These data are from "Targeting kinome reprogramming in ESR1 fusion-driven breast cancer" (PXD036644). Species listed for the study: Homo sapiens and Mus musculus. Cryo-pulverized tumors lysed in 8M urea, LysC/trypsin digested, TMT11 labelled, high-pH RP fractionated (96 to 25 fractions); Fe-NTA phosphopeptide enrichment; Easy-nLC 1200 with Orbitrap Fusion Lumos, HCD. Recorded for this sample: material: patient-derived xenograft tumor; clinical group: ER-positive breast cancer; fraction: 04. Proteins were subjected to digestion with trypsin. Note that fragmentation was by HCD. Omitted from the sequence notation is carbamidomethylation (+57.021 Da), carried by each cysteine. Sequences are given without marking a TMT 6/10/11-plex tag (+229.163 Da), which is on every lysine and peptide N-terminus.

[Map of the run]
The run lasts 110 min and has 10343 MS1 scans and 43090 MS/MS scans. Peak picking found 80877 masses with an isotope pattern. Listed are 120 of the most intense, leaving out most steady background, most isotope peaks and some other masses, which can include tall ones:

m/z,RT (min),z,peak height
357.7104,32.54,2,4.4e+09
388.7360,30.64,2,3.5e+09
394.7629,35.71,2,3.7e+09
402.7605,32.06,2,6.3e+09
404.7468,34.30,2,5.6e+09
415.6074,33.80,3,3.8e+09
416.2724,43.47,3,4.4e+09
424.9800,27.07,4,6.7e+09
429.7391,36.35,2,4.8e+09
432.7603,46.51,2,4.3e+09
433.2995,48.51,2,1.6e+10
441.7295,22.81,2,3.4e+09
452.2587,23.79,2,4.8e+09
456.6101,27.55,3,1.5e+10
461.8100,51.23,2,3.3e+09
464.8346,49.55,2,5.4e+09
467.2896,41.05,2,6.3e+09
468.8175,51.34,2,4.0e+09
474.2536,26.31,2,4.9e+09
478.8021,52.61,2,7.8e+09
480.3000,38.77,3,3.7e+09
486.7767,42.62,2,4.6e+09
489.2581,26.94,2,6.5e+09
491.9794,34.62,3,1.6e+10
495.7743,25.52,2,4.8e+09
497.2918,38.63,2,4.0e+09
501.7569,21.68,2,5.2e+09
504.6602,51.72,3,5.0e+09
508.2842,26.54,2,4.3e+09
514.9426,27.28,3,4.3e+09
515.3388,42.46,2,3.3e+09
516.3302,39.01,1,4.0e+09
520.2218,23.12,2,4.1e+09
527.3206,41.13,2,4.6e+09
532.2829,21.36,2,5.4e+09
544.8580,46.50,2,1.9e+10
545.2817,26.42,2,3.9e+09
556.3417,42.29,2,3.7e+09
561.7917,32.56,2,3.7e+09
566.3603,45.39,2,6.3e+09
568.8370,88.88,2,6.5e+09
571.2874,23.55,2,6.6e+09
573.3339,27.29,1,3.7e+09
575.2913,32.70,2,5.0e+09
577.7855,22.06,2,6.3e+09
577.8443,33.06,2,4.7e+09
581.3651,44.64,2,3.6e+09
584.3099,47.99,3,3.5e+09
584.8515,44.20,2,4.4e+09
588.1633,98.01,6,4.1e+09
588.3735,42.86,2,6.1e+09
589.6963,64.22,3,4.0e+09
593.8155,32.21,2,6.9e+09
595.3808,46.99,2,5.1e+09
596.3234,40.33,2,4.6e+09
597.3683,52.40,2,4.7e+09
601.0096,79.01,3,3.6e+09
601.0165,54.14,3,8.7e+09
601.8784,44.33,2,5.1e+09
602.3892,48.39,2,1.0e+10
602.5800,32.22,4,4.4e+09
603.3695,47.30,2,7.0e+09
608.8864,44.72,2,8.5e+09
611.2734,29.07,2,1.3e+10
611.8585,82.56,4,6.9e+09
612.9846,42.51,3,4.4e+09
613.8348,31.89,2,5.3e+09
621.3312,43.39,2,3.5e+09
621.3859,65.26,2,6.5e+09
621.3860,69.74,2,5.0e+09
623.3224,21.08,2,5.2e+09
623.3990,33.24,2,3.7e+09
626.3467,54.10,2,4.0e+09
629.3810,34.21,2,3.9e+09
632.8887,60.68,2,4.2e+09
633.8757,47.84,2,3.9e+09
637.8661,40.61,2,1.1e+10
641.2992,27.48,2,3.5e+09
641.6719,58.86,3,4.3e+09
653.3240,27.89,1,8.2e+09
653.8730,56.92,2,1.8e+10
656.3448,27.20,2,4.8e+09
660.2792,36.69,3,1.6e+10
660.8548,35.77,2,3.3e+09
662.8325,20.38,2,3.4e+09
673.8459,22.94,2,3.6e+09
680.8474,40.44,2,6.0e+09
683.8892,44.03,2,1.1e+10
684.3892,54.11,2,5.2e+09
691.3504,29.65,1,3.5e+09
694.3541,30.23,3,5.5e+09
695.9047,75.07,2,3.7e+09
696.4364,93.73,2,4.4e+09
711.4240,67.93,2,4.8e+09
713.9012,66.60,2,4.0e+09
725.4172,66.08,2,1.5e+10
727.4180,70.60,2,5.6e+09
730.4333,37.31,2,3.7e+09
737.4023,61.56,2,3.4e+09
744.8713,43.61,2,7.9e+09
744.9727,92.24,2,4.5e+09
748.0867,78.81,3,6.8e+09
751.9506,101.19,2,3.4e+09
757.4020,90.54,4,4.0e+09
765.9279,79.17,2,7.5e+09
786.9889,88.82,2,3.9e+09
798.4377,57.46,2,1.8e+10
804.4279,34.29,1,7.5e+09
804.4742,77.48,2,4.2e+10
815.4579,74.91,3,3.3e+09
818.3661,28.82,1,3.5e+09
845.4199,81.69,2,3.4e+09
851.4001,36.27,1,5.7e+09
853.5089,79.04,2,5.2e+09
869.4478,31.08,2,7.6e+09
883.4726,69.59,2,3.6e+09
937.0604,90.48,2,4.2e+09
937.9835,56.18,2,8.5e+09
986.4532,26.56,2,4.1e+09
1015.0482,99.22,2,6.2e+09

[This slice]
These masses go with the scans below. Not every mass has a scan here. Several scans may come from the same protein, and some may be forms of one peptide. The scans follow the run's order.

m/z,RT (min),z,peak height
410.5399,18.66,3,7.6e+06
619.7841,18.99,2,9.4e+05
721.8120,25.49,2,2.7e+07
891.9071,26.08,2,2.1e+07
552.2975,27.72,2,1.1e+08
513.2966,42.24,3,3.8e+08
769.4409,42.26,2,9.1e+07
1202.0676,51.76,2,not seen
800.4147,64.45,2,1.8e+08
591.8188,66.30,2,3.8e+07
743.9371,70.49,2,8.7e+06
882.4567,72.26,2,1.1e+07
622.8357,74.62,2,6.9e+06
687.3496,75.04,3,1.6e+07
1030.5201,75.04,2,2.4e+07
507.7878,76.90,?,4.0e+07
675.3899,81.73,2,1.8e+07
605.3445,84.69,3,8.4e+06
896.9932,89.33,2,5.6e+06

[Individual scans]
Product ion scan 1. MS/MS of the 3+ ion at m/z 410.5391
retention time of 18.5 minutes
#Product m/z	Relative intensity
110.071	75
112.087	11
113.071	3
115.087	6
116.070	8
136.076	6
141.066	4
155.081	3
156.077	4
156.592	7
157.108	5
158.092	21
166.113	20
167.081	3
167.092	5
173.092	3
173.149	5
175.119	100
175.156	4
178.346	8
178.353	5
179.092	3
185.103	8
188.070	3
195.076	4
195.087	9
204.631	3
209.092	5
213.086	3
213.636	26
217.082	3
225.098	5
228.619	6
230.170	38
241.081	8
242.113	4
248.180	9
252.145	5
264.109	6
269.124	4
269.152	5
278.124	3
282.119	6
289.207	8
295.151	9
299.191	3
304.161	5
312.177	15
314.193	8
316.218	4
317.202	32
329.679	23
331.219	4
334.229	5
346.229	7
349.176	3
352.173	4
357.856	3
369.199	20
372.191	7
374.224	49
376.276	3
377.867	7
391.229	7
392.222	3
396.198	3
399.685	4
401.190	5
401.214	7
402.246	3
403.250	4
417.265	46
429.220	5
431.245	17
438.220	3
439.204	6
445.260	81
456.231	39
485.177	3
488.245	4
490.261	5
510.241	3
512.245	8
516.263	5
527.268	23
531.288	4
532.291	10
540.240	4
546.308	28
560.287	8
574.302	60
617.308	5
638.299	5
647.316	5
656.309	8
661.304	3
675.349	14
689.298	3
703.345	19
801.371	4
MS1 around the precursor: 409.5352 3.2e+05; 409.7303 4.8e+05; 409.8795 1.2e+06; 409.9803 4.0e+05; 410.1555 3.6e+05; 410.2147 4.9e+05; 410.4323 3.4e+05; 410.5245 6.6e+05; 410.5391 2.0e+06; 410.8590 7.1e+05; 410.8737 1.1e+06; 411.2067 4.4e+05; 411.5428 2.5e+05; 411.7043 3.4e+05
Potential peptides:
1. SGAEEASGHR (prob. 0.99)
Assignments: 175.12 y1, 312.18 y2, 156.59 y2^2+, 369.20 y3, 185.10 y3^2+, 456.23 y4, 228.62 y4^2+, 527.27 y5, 656.31 y6, 317.20 b1, 374.22 b2, 445.26 b3, 574.30 b4, 703.35 b5, 157.11 y1-H2O, 158.09 y1-NH3, 295.15 y2-NH3, 352.17 y3-NH3, 438.22 y4-H2O, 439.20 y4-NH3, 510.24 y5-NH3, 638.30 y6-H2O, 289.21 a1, 346.23 a2, 417.27 a3, 546.31 a4, 675.35 a5, 167.09 GH-CO internal, 195.09 GH internal, 264.11 SGH-H2O internal, 282.12 SGH internal, 110.07 imm(H), 112.09 imm(R-NH3), 230.17 intact tag

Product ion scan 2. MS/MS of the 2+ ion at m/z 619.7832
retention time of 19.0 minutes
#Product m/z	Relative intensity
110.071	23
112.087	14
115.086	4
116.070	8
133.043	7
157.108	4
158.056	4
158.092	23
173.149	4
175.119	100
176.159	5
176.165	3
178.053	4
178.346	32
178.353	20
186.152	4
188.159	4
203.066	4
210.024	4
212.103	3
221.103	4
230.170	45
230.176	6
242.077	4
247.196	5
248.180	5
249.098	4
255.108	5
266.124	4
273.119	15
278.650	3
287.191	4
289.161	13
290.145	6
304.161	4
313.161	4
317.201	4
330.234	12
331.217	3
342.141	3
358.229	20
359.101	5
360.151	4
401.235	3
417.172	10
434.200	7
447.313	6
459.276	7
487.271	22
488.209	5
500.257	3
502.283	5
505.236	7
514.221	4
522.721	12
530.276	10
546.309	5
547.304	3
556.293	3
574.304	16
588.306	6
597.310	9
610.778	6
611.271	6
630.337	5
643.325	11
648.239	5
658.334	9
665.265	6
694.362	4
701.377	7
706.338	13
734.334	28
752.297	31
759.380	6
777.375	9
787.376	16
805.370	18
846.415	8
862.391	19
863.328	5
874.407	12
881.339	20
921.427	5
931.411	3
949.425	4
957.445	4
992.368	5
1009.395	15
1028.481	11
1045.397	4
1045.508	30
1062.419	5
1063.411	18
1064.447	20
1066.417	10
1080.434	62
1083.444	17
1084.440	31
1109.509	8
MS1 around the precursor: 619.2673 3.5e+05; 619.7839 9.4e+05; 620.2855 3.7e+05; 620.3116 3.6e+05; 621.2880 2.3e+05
Potential peptides:
1. QESCAGSDR (prob. 0.99)
Assignments: 175.12 y1, 290.15 y2, 434.20 y4, 505.24 y5, 665.27 y6, 752.30 y7, 881.34 y8, 358.23 b1, 487.27 b2, 574.30 b3, 734.33 b4, 805.37 b5, 862.39 b6, 949.43 b7, 1064.45 b8, 157.11 y1-H2O, 158.09 y1-NH3, 273.12 y2-NH3, 360.15 y3-NH3, 417.17 y4-NH3, 488.21 y5-NH3, 648.24 y6-NH3, 863.33 y8-H2O, 556.29 b3-H2O, 931.41 b7-H2O, 330.23 a1, 459.28 a2, 546.31 a3, 706.34 a4, 777.38 a5, 921.43 a7, 610.78 precursor-H2O^2+, 611.27 precursor-NH3^2+, 203.07 SD internal, 112.09 imm(R-NH3), 133.04 imm(C(cam)), 230.17 intact tag

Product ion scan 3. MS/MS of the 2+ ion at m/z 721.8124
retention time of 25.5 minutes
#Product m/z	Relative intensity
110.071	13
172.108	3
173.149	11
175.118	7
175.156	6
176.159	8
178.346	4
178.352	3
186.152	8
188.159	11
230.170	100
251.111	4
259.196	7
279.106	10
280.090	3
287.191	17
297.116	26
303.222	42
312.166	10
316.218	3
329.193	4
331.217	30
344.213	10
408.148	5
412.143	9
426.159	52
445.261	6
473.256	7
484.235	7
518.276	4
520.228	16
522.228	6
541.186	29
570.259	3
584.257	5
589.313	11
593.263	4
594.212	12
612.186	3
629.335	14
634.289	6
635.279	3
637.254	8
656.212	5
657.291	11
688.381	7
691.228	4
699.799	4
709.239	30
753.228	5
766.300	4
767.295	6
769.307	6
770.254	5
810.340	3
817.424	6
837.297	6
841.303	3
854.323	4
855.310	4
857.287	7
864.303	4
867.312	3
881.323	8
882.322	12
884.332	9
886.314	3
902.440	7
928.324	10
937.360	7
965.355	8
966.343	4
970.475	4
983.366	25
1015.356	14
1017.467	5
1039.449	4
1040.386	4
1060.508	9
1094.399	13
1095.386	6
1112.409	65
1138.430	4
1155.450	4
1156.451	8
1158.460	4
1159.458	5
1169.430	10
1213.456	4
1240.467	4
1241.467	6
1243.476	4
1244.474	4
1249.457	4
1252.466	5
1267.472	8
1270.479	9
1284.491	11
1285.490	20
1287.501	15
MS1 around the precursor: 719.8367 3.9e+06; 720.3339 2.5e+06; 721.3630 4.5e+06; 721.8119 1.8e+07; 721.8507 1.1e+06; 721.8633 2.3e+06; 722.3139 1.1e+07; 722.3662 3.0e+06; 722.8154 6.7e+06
Potential peptides:
1. TPSASNDDQQE and a sodium ion in place of a proton (+21.982 Da), position not fixed by the fragments (prob. 0.90)
Assignments: 426.16 y3, 541.19 y4, 656.21 y5, 770.25 y6, 857.29 y7, 928.32 y8, 1015.36 y9, 1112.41 y10, 331.22 b1, 902.44 b7, 1017.47 b8, 280.09 y2-H2O, 408.15 y3-H2O, 753.23 y6-NH3, 1094.40 y10-H2O, 1095.39 y10-NH3, 303.22 a1, 230.17 intact tag

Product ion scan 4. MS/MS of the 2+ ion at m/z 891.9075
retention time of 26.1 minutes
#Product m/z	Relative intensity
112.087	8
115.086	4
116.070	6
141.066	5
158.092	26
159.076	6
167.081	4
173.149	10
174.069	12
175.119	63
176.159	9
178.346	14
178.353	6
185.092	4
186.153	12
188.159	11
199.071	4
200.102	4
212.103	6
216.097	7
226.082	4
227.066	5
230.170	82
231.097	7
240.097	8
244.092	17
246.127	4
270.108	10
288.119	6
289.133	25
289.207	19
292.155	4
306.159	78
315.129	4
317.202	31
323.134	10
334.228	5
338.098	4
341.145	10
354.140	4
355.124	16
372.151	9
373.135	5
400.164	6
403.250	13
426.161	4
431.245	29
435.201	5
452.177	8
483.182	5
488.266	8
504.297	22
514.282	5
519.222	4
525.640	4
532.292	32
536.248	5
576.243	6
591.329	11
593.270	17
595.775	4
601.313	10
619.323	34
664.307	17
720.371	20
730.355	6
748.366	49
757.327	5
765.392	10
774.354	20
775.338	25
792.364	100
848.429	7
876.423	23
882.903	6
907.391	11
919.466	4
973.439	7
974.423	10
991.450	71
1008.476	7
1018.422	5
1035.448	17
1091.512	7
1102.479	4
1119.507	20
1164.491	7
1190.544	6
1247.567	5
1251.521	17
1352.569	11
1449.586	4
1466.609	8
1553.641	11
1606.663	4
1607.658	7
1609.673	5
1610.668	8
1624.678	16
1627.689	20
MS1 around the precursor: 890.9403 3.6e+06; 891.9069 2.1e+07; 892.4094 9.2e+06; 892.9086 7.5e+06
Potential peptides:
1. SNTSEQDQAGTEMR (prob. 0.99)
Assignments: 175.12 y1, 306.16 y2, 435.20 y3, 536.25 y4, 593.27 y5, 664.31 y6, 792.36 y7, 907.39 y8, 1035.45 y9, 1164.49 y10, 1251.52 y11, 1352.57 y12, 1466.61 y13, 317.20 b1, 431.25 b2, 532.29 b3, 619.32 b4, 748.37 b5, 876.42 b6, 991.45 b7, 1119.51 b8, 1190.54 b9, 1247.57 b10, 158.09 y1-NH3, 289.13 y2-NH3, 519.22 y4-NH3, 576.24 y5-NH3, 774.35 y7-H2O, 775.34 y7-NH3, 1018.42 y9-NH3, 1449.59 y13-NH3, 514.28 b3-H2O, 601.31 b4-H2O, 730.36 b5-H2O, 973.44 b7-H2O, 974.42 b7-NH3, 1102.48 b8-NH3, 289.21 a1, 403.25 a2, 504.30 a3, 591.33 a4, 720.37 a5, 848.43 a6, 1091.51 a8, 882.90 precursor-H2O^2+, 141.07 GT-H2O internal, 159.08 GT internal, 200.10 QA internal, 216.10 NT internal, 231.10 TE internal, 244.09 QD internal, 270.11 GTE-H2O internal, 288.12 GTE internal, 315.13 DQA internal, 355.12 EQD-H2O internal, 372.15 QDQ internal, 373.14 EQD internal, 112.09 imm(R-NH3), 230.17 intact tag

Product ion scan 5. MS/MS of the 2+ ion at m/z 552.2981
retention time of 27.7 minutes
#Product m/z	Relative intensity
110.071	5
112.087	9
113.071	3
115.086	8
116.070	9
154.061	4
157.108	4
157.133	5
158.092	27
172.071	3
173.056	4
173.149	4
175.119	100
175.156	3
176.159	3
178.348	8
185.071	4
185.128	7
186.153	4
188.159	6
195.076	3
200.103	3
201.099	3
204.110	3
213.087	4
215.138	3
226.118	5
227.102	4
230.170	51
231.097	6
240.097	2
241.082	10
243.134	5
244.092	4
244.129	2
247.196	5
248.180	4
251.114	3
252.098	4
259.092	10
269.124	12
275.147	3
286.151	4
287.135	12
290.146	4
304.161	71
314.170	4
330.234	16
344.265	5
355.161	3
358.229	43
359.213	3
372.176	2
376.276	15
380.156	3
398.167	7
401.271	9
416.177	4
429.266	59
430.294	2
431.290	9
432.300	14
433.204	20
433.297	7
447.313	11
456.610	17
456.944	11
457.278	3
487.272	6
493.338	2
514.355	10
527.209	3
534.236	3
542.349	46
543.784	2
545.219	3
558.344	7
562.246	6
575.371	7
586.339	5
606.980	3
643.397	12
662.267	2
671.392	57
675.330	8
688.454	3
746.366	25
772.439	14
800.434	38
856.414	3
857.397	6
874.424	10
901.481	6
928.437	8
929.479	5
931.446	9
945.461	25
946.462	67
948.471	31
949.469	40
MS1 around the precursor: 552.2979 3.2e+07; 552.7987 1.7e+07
Potential peptides:
1. QALEEER (prob. 0.99)
Assignments: 175.12 y1, 304.16 y2, 433.20 y3, 562.25 y4, 675.33 y5, 746.37 y6, 358.23 b1, 429.27 b2, 542.35 b3, 671.39 b4, 800.43 b5, 929.48 b6, 157.11 y1-H2O, 158.09 y1-NH3, 286.15 y2-H2O, 287.14 y2-NH3, 416.18 y3-NH3, 545.22 y4-NH3, 330.23 a1, 401.27 a2, 514.36 a3, 643.40 a4, 772.44 a5, 901.48 a6, 543.78 precursor-NH3^2+, 157.13 AL-CO internal, 185.13 AL internal, 215.14 LE-CO internal, 231.10 EE-CO internal, 241.08 EE-H2O internal, 243.13 LE internal, 259.09 EE internal, 314.17 ALE internal, 372.18 LEE internal, 112.09 imm(R-NH3), 230.17 intact tag

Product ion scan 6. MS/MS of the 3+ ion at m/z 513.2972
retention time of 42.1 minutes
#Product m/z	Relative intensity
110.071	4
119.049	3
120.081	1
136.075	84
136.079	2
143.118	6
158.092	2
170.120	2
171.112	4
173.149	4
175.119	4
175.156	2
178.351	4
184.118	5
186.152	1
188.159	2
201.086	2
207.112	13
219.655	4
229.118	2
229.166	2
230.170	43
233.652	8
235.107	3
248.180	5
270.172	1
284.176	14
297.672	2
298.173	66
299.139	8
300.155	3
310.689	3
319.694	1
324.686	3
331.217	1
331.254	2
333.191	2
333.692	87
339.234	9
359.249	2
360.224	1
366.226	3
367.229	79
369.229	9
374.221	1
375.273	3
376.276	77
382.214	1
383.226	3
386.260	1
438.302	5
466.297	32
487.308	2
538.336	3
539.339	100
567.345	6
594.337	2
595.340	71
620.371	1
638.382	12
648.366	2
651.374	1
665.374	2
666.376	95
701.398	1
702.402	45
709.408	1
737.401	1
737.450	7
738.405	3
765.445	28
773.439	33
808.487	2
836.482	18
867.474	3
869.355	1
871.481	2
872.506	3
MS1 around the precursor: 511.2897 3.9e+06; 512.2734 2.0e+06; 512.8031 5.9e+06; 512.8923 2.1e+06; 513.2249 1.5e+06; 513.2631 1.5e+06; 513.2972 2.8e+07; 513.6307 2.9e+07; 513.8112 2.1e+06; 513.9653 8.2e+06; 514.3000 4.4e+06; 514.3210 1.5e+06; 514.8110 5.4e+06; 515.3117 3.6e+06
Potential peptides:
1. HVEAVAYYK (prob. 0.99)
Assignments: 376.28 y1, 539.34 y2, 270.17 y2^2+, 702.40 y3, 773.44 y4, 872.51 y5, 367.23 b1, 184.12 b1^2+, 466.30 b2, 233.65 b2^2+, 595.34 b3, 298.17 b3^2+, 666.38 b4, 333.69 b4^2+, 765.45 b5, 383.23 b5^2+, 836.48 b6, 359.25 y1-NH3, 648.37 b4-H2O, 324.69 b4-H2O^2+, 374.22 b5-H2O^2+, 339.23 a1, 438.30 a2, 567.35 a3, 638.38 a4, 737.45 a5, 808.49 a6, 143.12 AV-CO internal, 171.11 AV internal, 201.09 EA internal, 207.11 AY-CO internal, 229.12 VE internal, 235.11 AY internal, 300.16 VEA internal, 110.07 imm(H), 136.08 imm(Y), 230.17 intact tag

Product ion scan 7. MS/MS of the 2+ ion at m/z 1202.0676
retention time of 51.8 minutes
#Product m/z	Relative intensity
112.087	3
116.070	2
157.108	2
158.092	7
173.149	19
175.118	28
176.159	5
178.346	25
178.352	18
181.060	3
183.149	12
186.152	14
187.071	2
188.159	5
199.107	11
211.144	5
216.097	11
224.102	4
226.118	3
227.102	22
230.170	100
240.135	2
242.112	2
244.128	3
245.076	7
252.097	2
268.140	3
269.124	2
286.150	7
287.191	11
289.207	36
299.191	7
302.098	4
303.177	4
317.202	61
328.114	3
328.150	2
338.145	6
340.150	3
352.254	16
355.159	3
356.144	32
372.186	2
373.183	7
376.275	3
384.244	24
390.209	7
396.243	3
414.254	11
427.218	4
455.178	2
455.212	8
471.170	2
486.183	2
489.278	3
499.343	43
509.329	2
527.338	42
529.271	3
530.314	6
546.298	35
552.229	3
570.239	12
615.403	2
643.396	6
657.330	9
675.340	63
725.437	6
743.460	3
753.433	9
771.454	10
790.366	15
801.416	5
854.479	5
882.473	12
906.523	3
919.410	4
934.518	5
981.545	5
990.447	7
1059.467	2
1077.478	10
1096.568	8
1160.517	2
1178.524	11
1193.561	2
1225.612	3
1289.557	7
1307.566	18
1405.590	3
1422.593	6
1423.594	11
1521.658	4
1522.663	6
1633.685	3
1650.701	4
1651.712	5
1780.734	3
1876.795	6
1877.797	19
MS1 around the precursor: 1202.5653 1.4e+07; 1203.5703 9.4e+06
Potential peptides:
1. SPLPEEVDETSAEDEGVSQR (prob. 0.99)
Assignments: 175.12 y1, 303.18 y2, 390.21 y3, 489.28 y4, 546.30 y5, 675.34 y6, 790.37 y7, 919.41 y8, 990.45 y9, 1077.48 y10, 1178.52 y11, 1307.57 y12, 1422.59 y13, 1521.66 y14, 1650.70 y15, 1876.80 y17, 317.20 b1, 414.25 b2, 527.34 b3, 753.43 b5, 882.47 b6, 981.55 b7, 1096.57 b8, 1225.61 b9, 157.11 y1-H2O, 158.09 y1-NH3, 286.15 y2-NH3, 373.18 y3-NH3, 529.27 y5-NH3, 657.33 y6-H2O, 1059.47 y10-H2O, 1160.52 y11-H2O, 1289.56 y12-H2O, 1633.69 y15-NH3, 396.24 b2-H2O, 509.33 b3-H2O, 289.21 a1, 499.34 a3, 725.44 a5, 854.48 a6, 1193.56 precursor-NH3^2+, 183.15 PL-CO internal, 187.07 EG internal, 199.11 PE-CO internal, 211.14 PL internal, 216.10 SQ internal, 226.12 GVS-H2O internal, 227.10 PE internal, 244.13 GVS internal, 245.08 DE internal, 302.10 DEG internal, 356.14 PEE internal, 372.19 GVSQ internal, 455.21 PEEV internal, 570.24 PEEVD internal, 112.09 imm(R-NH3), 230.17 intact tag, 1423.59 y13 iso1, 1522.66 y14 iso1, 1651.71 y15 iso1

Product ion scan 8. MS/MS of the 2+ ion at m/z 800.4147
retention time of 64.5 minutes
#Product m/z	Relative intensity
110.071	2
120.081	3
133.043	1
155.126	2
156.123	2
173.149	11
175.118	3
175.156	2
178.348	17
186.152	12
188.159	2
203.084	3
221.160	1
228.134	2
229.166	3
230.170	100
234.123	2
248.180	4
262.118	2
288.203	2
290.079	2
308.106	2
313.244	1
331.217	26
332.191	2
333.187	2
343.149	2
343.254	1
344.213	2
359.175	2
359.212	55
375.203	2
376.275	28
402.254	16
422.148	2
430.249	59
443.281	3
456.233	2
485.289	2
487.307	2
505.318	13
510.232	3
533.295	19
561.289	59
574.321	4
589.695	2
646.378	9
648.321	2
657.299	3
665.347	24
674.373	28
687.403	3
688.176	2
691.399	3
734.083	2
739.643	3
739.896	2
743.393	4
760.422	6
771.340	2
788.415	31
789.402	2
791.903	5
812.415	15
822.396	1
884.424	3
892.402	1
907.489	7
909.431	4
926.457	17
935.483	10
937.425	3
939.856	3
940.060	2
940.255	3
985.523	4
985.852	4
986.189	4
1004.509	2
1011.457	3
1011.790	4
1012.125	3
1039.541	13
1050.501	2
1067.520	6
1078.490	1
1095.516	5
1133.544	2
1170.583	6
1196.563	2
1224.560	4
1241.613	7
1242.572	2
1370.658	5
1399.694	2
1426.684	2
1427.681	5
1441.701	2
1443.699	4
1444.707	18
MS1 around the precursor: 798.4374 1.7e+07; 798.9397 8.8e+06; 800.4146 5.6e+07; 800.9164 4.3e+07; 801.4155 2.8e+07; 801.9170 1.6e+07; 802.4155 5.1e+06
Potential peptides:
1. EAMLNFCEK (prob. 0.99)
Assignments: 376.28 y1, 505.32 y2, 665.35 y3, 812.42 y4, 926.46 y5, 1039.54 y6, 1170.58 y7, 1241.61 y8, 359.21 b1, 430.25 b2, 561.29 b3, 674.37 b4, 788.42 b5, 935.48 b6, 1095.52 b7, 1224.56 b8, 487.31 y2-H2O, 648.32 y3-NH3, 909.43 y5-NH3, 1078.49 b7-NH3, 331.22 a1, 402.25 a2, 533.30 a3, 646.38 a4, 760.42 a5, 907.49 a6, 1067.52 a7, 1196.56 a8, 791.90 precursor-NH3^2+, 203.08 AM internal, 228.13 LN internal, 234.12 NF-CO internal, 262.12 NF internal, 290.08 CE internal, 308.11 FC internal, 359.18 MLN internal, 375.20 LNF internal, 422.15 NFC internal, 120.08 imm(F), 133.04 imm(C(cam)), 230.17 intact tag

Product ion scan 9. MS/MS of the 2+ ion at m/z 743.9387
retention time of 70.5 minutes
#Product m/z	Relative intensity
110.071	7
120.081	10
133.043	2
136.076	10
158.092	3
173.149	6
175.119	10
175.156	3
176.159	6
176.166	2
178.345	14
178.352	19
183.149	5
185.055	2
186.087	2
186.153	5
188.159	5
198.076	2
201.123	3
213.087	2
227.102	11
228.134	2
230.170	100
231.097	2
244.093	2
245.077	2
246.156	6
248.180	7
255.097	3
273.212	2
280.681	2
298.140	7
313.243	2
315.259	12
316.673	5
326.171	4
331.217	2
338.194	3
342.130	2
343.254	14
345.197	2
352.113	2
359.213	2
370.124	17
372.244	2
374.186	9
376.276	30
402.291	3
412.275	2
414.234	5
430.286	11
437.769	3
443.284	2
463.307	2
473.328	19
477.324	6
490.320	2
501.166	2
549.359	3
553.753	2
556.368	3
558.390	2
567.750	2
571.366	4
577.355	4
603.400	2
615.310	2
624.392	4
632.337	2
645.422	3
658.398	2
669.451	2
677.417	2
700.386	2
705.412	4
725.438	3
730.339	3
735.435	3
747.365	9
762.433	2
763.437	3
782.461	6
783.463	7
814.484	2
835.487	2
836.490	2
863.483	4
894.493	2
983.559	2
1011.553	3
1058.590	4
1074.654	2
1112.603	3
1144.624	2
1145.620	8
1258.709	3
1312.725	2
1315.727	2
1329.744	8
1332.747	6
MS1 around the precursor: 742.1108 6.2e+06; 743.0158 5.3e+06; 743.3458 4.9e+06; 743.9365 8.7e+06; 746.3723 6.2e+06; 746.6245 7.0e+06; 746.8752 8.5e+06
Potential peptides:
1. LSFQGTFTK (prob. 0.99)
Assignments: 376.28 y1, 477.32 y2, 624.39 y3, 725.44 y4, 782.46 y5, 1144.62 y8, 343.25 b1, 430.29 b2, 577.36 b3, 705.41 b4, 762.43 b5, 863.48 b6, 412.28 b2-H2O, 315.26 a1, 402.29 a2, 549.36 a3, 677.42 a4, 835.49 a6, 120.08 imm(F), 230.17 intact tag, 836.49 a6 iso1

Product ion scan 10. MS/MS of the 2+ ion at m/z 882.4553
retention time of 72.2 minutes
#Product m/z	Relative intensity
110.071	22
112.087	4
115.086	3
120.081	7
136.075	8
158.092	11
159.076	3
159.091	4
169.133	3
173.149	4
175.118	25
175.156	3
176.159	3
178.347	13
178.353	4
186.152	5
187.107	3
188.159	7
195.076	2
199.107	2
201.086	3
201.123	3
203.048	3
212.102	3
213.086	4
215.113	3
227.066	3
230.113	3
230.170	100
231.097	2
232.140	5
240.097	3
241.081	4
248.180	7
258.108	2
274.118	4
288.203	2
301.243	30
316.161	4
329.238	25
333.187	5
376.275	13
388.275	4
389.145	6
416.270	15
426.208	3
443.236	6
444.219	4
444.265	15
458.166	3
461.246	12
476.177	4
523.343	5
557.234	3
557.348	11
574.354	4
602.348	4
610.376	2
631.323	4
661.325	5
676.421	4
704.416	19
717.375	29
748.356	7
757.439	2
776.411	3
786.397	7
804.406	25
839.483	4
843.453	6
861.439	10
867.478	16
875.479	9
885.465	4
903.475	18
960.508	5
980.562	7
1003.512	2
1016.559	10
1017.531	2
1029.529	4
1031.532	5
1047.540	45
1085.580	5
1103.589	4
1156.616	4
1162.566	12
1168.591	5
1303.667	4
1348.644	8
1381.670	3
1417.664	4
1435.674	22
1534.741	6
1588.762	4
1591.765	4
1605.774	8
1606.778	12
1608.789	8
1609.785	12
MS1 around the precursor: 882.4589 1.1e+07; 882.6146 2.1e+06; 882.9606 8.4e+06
Potential peptides:
1. VSWDSVLSAEQTGR (prob. 0.99)
Assignments: 175.12 y1, 232.14 y2, 333.19 y3, 461.25 y4, 661.33 y6, 748.36 y7, 861.44 y8, 960.51 y9, 1047.54 y10, 1162.57 y11, 1348.64 y12, 1435.67 y13, 329.24 b1, 416.27 b2, 602.35 b3, 717.38 b4, 804.41 b5, 903.48 b6, 1016.56 b7, 1103.59 b8, 1303.67 b10, 158.09 y1-NH3, 215.11 y2-NH3, 316.16 y3-NH3, 443.24 y4-H2O, 444.22 y4-NH3, 1029.53 y10-H2O, 1417.66 y13-H2O, 786.40 b5-H2O, 885.47 b6-H2O, 1085.58 b8-H2O, 1156.62 b9-H2O, 301.24 a1, 388.28 a2, 574.35 a3, 776.41 a5, 875.48 a6, 159.08 SA internal, 187.11 SV internal, 201.09 AE internal, 201.12 LS internal, 212.10 QT-H2O internal, 230.11 QT internal, 240.10 EQ-H2O internal, 258.11 EQ internal, 274.12 SW internal, 389.15 SWD internal, 476.18 SWDS internal, 112.09 imm(R-NH3), 159.09 imm(W), 230.17 intact tag

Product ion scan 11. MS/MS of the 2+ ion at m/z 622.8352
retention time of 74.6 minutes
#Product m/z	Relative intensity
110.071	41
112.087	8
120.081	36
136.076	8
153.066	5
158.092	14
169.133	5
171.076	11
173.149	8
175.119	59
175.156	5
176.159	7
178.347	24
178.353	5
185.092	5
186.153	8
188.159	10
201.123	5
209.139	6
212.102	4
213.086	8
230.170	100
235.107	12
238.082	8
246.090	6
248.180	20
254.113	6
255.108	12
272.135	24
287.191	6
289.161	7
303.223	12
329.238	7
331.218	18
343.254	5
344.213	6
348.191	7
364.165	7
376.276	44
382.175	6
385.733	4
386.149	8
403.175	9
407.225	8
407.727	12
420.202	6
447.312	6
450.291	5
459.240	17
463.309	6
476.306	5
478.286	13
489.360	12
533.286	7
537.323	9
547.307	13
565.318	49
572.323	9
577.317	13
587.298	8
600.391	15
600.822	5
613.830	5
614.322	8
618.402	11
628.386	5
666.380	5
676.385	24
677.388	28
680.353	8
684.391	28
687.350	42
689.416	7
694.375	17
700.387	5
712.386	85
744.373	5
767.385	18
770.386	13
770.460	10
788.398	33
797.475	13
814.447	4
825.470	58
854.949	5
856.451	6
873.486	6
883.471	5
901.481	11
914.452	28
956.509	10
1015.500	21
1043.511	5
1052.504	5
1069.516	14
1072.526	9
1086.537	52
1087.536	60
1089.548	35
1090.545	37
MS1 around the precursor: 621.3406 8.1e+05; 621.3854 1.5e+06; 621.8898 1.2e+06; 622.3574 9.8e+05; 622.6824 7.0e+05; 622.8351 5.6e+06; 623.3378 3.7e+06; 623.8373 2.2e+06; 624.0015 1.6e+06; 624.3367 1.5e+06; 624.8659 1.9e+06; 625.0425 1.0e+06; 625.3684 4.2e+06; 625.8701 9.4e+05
Potential peptides:
1. TFSFLMNR (prob. 0.99)
Assignments: 175.12 y1, 289.16 y2, 420.20 y3, 533.29 y4, 680.35 y5, 767.39 y6, 914.45 y7, 331.22 b1, 478.29 b2, 565.32 b3, 712.39 b4, 825.47 b5, 956.51 b6, 158.09 y1-NH3, 272.14 y2-NH3, 403.18 y3-NH3, 547.31 b3-H2O, 694.38 b4-H2O, 303.22 a1, 450.29 a2, 537.32 a3, 684.39 a4, 797.48 a5, 613.83 precursor-H2O^2+, 614.32 precursor-NH3^2+, 348.19 SFL internal, 364.17 FSF-H2O internal, 382.18 FSF internal, 112.09 imm(R-NH3), 120.08 imm(F), 230.17 intact tag

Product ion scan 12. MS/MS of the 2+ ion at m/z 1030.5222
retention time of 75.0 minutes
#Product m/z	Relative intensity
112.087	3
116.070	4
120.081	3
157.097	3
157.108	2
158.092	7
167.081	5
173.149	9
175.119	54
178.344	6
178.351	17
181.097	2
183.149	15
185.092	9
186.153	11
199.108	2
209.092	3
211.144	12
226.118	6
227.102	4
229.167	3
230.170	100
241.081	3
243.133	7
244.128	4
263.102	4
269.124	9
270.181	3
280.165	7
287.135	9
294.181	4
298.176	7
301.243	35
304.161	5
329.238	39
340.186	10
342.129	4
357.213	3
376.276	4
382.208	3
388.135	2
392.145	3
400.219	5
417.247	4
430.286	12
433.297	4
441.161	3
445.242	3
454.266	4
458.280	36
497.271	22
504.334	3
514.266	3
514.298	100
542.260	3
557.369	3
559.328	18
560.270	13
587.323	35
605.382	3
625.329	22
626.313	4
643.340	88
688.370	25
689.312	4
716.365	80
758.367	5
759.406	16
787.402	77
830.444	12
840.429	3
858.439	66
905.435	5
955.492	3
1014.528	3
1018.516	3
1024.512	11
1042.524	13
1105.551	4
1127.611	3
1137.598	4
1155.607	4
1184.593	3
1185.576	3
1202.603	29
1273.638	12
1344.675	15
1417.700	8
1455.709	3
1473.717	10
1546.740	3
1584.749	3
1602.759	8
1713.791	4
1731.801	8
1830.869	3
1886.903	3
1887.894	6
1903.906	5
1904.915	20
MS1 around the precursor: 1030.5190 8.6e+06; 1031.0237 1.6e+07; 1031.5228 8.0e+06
Potential peptides:
1. VEEEAAPSIFDEPLER (prob. 0.99)
Assignments: 175.12 y1, 304.16 y2, 417.25 y3, 514.30 y4, 643.34 y5, 758.37 y6, 905.44 y7, 1018.52 y8, 1105.55 y9, 1202.60 y10, 1273.64 y11, 1344.68 y12, 1473.72 y13, 1602.76 y14, 1731.80 y15, 329.24 b1, 458.28 b2, 587.32 b3, 716.37 b4, 787.40 b5, 858.44 b6, 955.49 b7, 1042.52 b8, 1155.61 b9, 1417.70 b11, 1546.74 b12, 157.11 y1-H2O, 158.09 y1-NH3, 287.14 y2-NH3, 400.22 y3-NH3, 497.27 y4-NH3, 625.33 y5-H2O, 626.31 y5-NH3, 1184.59 y10-H2O, 1185.58 y10-NH3, 1455.71 y13-H2O, 1584.75 y14-H2O, 1713.79 y15-H2O, 840.43 b6-H2O, 1024.51 b8-H2O, 1137.60 b9-H2O, 301.24 a1, 430.29 a2, 559.33 a3, 688.37 a4, 759.41 a5, 830.44 a6, 1014.53 a8, 1127.61 a9, 157.10 PS-CO internal, 167.08 PS-H2O internal, 183.15 PL-CO internal, 185.09 PS internal, 199.11 EP-CO internal, 209.09 EP-H2O internal, 211.14 PL internal, 227.10 EP internal, 243.13 LE internal, 263.10 FD internal, 280.17 PSI-H2O internal, 298.18 PSI internal, 340.19 EPL internal, 342.13 DEP internal, 388.14 EEE internal, 392.15 FDE internal, 445.24 PSIF internal, 560.27 PSIFD internal, 689.31 PSIFDE internal, 112.09 imm(R-NH3), 120.08 imm(F), 230.17 intact tag

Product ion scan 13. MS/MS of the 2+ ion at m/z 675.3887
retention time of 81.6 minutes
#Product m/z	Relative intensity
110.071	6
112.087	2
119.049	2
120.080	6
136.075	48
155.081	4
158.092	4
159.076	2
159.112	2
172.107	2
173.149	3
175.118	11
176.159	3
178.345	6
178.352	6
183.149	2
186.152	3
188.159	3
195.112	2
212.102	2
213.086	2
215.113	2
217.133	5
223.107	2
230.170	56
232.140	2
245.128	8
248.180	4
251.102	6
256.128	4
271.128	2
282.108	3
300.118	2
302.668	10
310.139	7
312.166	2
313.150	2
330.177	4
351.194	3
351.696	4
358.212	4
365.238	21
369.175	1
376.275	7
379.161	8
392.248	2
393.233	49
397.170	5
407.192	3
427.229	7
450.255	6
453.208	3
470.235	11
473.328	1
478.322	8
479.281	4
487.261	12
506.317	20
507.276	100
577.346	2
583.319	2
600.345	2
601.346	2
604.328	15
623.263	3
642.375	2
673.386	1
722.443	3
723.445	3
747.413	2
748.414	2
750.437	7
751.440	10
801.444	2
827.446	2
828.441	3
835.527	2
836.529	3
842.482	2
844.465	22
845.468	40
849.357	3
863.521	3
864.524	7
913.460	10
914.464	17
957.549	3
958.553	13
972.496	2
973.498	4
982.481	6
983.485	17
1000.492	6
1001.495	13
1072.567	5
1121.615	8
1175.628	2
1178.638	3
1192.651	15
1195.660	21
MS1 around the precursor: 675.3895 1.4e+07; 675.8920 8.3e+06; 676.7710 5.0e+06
Potential peptides:
1. YIPFLPGTGR (prob. 0.99)
Assignments: 175.12 y1, 232.14 y2, 487.26 y5, 600.35 y6, 747.41 y7, 844.47 y8, 957.55 y9, 479.28 y9^2+, 393.23 b1, 506.32 b2, 750.44 b4, 863.52 b5, 158.09 y1-NH3, 215.11 y2-NH3, 470.24 y5-NH3, 583.32 y6-NH3, 827.45 y8-NH3, 365.24 a1, 478.32 a2, 722.44 a4, 835.53 a5, 256.13 PGT internal, 313.15 PGTG internal, 358.21 IPF internal, 112.09 imm(R-NH3), 120.08 imm(F), 136.08 imm(Y), 230.17 intact tag

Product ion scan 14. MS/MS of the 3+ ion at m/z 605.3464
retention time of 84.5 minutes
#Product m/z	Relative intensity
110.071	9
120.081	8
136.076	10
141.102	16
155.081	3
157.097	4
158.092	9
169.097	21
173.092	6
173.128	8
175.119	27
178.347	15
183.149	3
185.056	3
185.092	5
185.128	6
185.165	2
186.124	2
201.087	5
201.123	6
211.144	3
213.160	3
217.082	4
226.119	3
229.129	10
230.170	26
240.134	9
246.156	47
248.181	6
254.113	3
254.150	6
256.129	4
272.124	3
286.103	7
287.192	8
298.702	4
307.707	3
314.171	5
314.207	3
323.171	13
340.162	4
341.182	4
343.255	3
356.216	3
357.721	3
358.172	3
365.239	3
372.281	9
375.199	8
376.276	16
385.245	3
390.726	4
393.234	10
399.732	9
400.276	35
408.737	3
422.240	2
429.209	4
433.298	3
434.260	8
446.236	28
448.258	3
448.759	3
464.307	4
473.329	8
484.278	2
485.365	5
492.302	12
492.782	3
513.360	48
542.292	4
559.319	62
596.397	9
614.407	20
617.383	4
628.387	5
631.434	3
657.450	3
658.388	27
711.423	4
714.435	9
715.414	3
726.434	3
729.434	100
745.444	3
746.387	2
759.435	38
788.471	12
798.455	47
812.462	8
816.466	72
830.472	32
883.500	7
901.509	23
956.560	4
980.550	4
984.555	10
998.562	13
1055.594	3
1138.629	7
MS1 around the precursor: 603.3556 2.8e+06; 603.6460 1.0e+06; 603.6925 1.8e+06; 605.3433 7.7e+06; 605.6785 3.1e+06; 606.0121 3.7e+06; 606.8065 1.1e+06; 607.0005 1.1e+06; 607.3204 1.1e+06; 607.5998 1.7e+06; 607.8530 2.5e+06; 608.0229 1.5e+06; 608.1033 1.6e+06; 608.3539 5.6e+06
Potential peptides:
1. GLLTDSPAATVLAEAR (prob. 0.99)
Assignments: 175.12 y1, 246.16 y2, 375.20 y3, 446.24 y4, 559.32 y5, 658.39 y6, 759.44 y7, 830.47 y8, 901.51 y9, 998.56 y10, 287.19 b1, 400.28 b2, 513.36 b3, 614.41 b4, 729.43 b5, 816.47 b6, 984.56 b8, 1055.59 b9, 158.09 y1-NH3, 229.13 y2-NH3, 358.17 y3-NH3, 429.21 y4-NH3, 542.29 y5-NH3, 812.46 y8-H2O, 883.50 y9-H2O, 980.55 y10-H2O, 596.40 b4-H2O, 711.42 b5-H2O, 798.46 b6-H2O, 1138.63 b10-H2O, 372.28 a2, 485.37 a3, 788.47 a6, 956.56 a8, 141.10 PA-CO internal, 155.08 AT-H2O internal, 157.10 SP-CO internal, 169.10 PA internal, 173.09 AT internal, 173.13 TV-CO internal, 185.09 SP internal, 185.13 LA internal, 185.17 VL-CO internal, 201.09 AE internal, 201.12 TV internal, 213.16 VL internal, 217.08 TD internal, 240.13 PAA internal, 254.11 AEA-H2O internal, 256.13 SPA internal, 272.12 AEA internal, 314.17 LAE internal, 314.21 TVL internal, 341.18 PAAT internal, 385.25 ATVL internal, 230.17 intact tag

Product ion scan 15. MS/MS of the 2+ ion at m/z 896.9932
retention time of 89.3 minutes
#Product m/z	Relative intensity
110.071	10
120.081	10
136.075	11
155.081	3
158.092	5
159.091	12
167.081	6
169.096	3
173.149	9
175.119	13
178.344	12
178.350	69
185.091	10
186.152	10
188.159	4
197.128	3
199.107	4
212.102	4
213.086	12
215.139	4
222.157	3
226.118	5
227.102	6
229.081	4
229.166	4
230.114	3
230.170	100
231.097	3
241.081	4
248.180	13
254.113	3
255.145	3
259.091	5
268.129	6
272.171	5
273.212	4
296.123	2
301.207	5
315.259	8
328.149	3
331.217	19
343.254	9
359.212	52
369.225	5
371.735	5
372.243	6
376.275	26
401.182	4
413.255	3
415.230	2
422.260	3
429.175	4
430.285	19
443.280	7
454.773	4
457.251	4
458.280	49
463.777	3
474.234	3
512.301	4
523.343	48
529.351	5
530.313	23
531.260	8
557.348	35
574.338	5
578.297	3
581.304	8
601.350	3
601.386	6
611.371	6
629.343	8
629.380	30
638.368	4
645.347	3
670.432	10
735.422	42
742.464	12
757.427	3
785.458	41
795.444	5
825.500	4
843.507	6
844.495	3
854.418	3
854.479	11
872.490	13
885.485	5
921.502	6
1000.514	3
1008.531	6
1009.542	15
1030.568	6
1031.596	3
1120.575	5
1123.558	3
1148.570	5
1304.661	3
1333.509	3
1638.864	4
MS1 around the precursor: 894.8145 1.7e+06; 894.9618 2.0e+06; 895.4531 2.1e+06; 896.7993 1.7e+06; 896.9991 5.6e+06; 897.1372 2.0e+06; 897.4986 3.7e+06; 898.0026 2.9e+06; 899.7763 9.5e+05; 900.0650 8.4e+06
Potential peptides:
1. EVVLDSWPDFK (prob. 0.99)
Assignments: 376.28 y1, 523.34 y2, 638.37 y3, 735.42 y4, 921.50 y5, 1008.53 y6, 1123.56 y7, 359.21 b1, 458.28 b2, 557.35 b3, 670.43 b4, 785.46 b5, 872.49 b6, 854.48 b6-H2O, 331.22 a1, 430.29 a2, 529.35 a3, 844.50 a6, 120.08 imm(F), 159.09 imm(W), 230.17 intact tag

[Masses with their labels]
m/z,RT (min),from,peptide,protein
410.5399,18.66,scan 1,SGAEEASGHR,NOM1
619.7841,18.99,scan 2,QESCAGSDR,ARHGEF28
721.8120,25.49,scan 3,"TPSASNDDQQE and a sodium ion in place of a proton (+21.982 Da), position not fixed by the fragments",SGTA
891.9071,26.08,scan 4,SNTSEQDQAGTEMR,CGNL1
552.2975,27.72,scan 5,QALEEER,PHLDB1
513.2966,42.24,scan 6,HVEAVAYYK,SGTA
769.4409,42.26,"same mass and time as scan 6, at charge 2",HVEAVAYYK,SGTA
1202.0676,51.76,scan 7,SPLPEEVDETSAEDEGVSQR,CLIC1
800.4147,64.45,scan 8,EAMLNFCEK,LMOD1
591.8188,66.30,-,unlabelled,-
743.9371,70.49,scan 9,LSFQGTFTK,TATDN2
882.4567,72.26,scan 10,VSWDSVLSAEQTGR,NOM1
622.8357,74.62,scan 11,TFSFLMNR,ARHGEF28
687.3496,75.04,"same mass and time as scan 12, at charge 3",VEEEAAPSIFDEPLER,LMOD1
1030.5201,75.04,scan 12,VEEEAAPSIFDEPLER,LMOD1
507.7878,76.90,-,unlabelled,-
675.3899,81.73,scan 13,YIPFLPGTGR,CGNL1
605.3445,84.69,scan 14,GLLTDSPAATVLAEAR,PHLDB1
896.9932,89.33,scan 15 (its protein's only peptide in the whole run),EVVLDSWPDFK,GLYATL3 (rests on one peptide)

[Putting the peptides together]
- Scans 1 and 10: 2 peptides of Nucleolar MIF4G domain-containing protein 1 (NOM1, Q5C9Z4, Homo sapiens). These scans cover residues 114-123 and 595-608 of its 860 residues.
- Scans 2 and 11: 2 peptides of Rho guanine nucleotide exchange factor 28 (ARHGEF28, Q8N1W1, Homo sapiens). These scans cover residues 622-629 and 916-924 of its 1705 residues.
- Scans 3 and 6: 2 peptides of Small glutamine-rich tetratricopeptide repeat-containing protein alpha (SGTA, O43765, Homo sapiens). These scans cover residues 175-183 and 303-313 of its 313 residues.
- Scans 4 and 13: 2 peptides of Cingulin-like protein 1 (CGNL1, Q0VF96, Homo sapiens). These scans cover residues 334-343 and 810-823 of its 1302 residues.
- Scans 5 and 14: 2 peptides of Pleckstrin homology-like domain family B member 1 (PHLDB1, Q86UU1, Homo sapiens). These scans cover residues 329-344 and 1178-1184 of its 1377 residues.
- Scans 8 and 12: 2 peptides of Leiomodin-1 (LMOD1, P29536, Homo sapiens). These scans cover residues 66-74 and 309-324 of its 600 residues.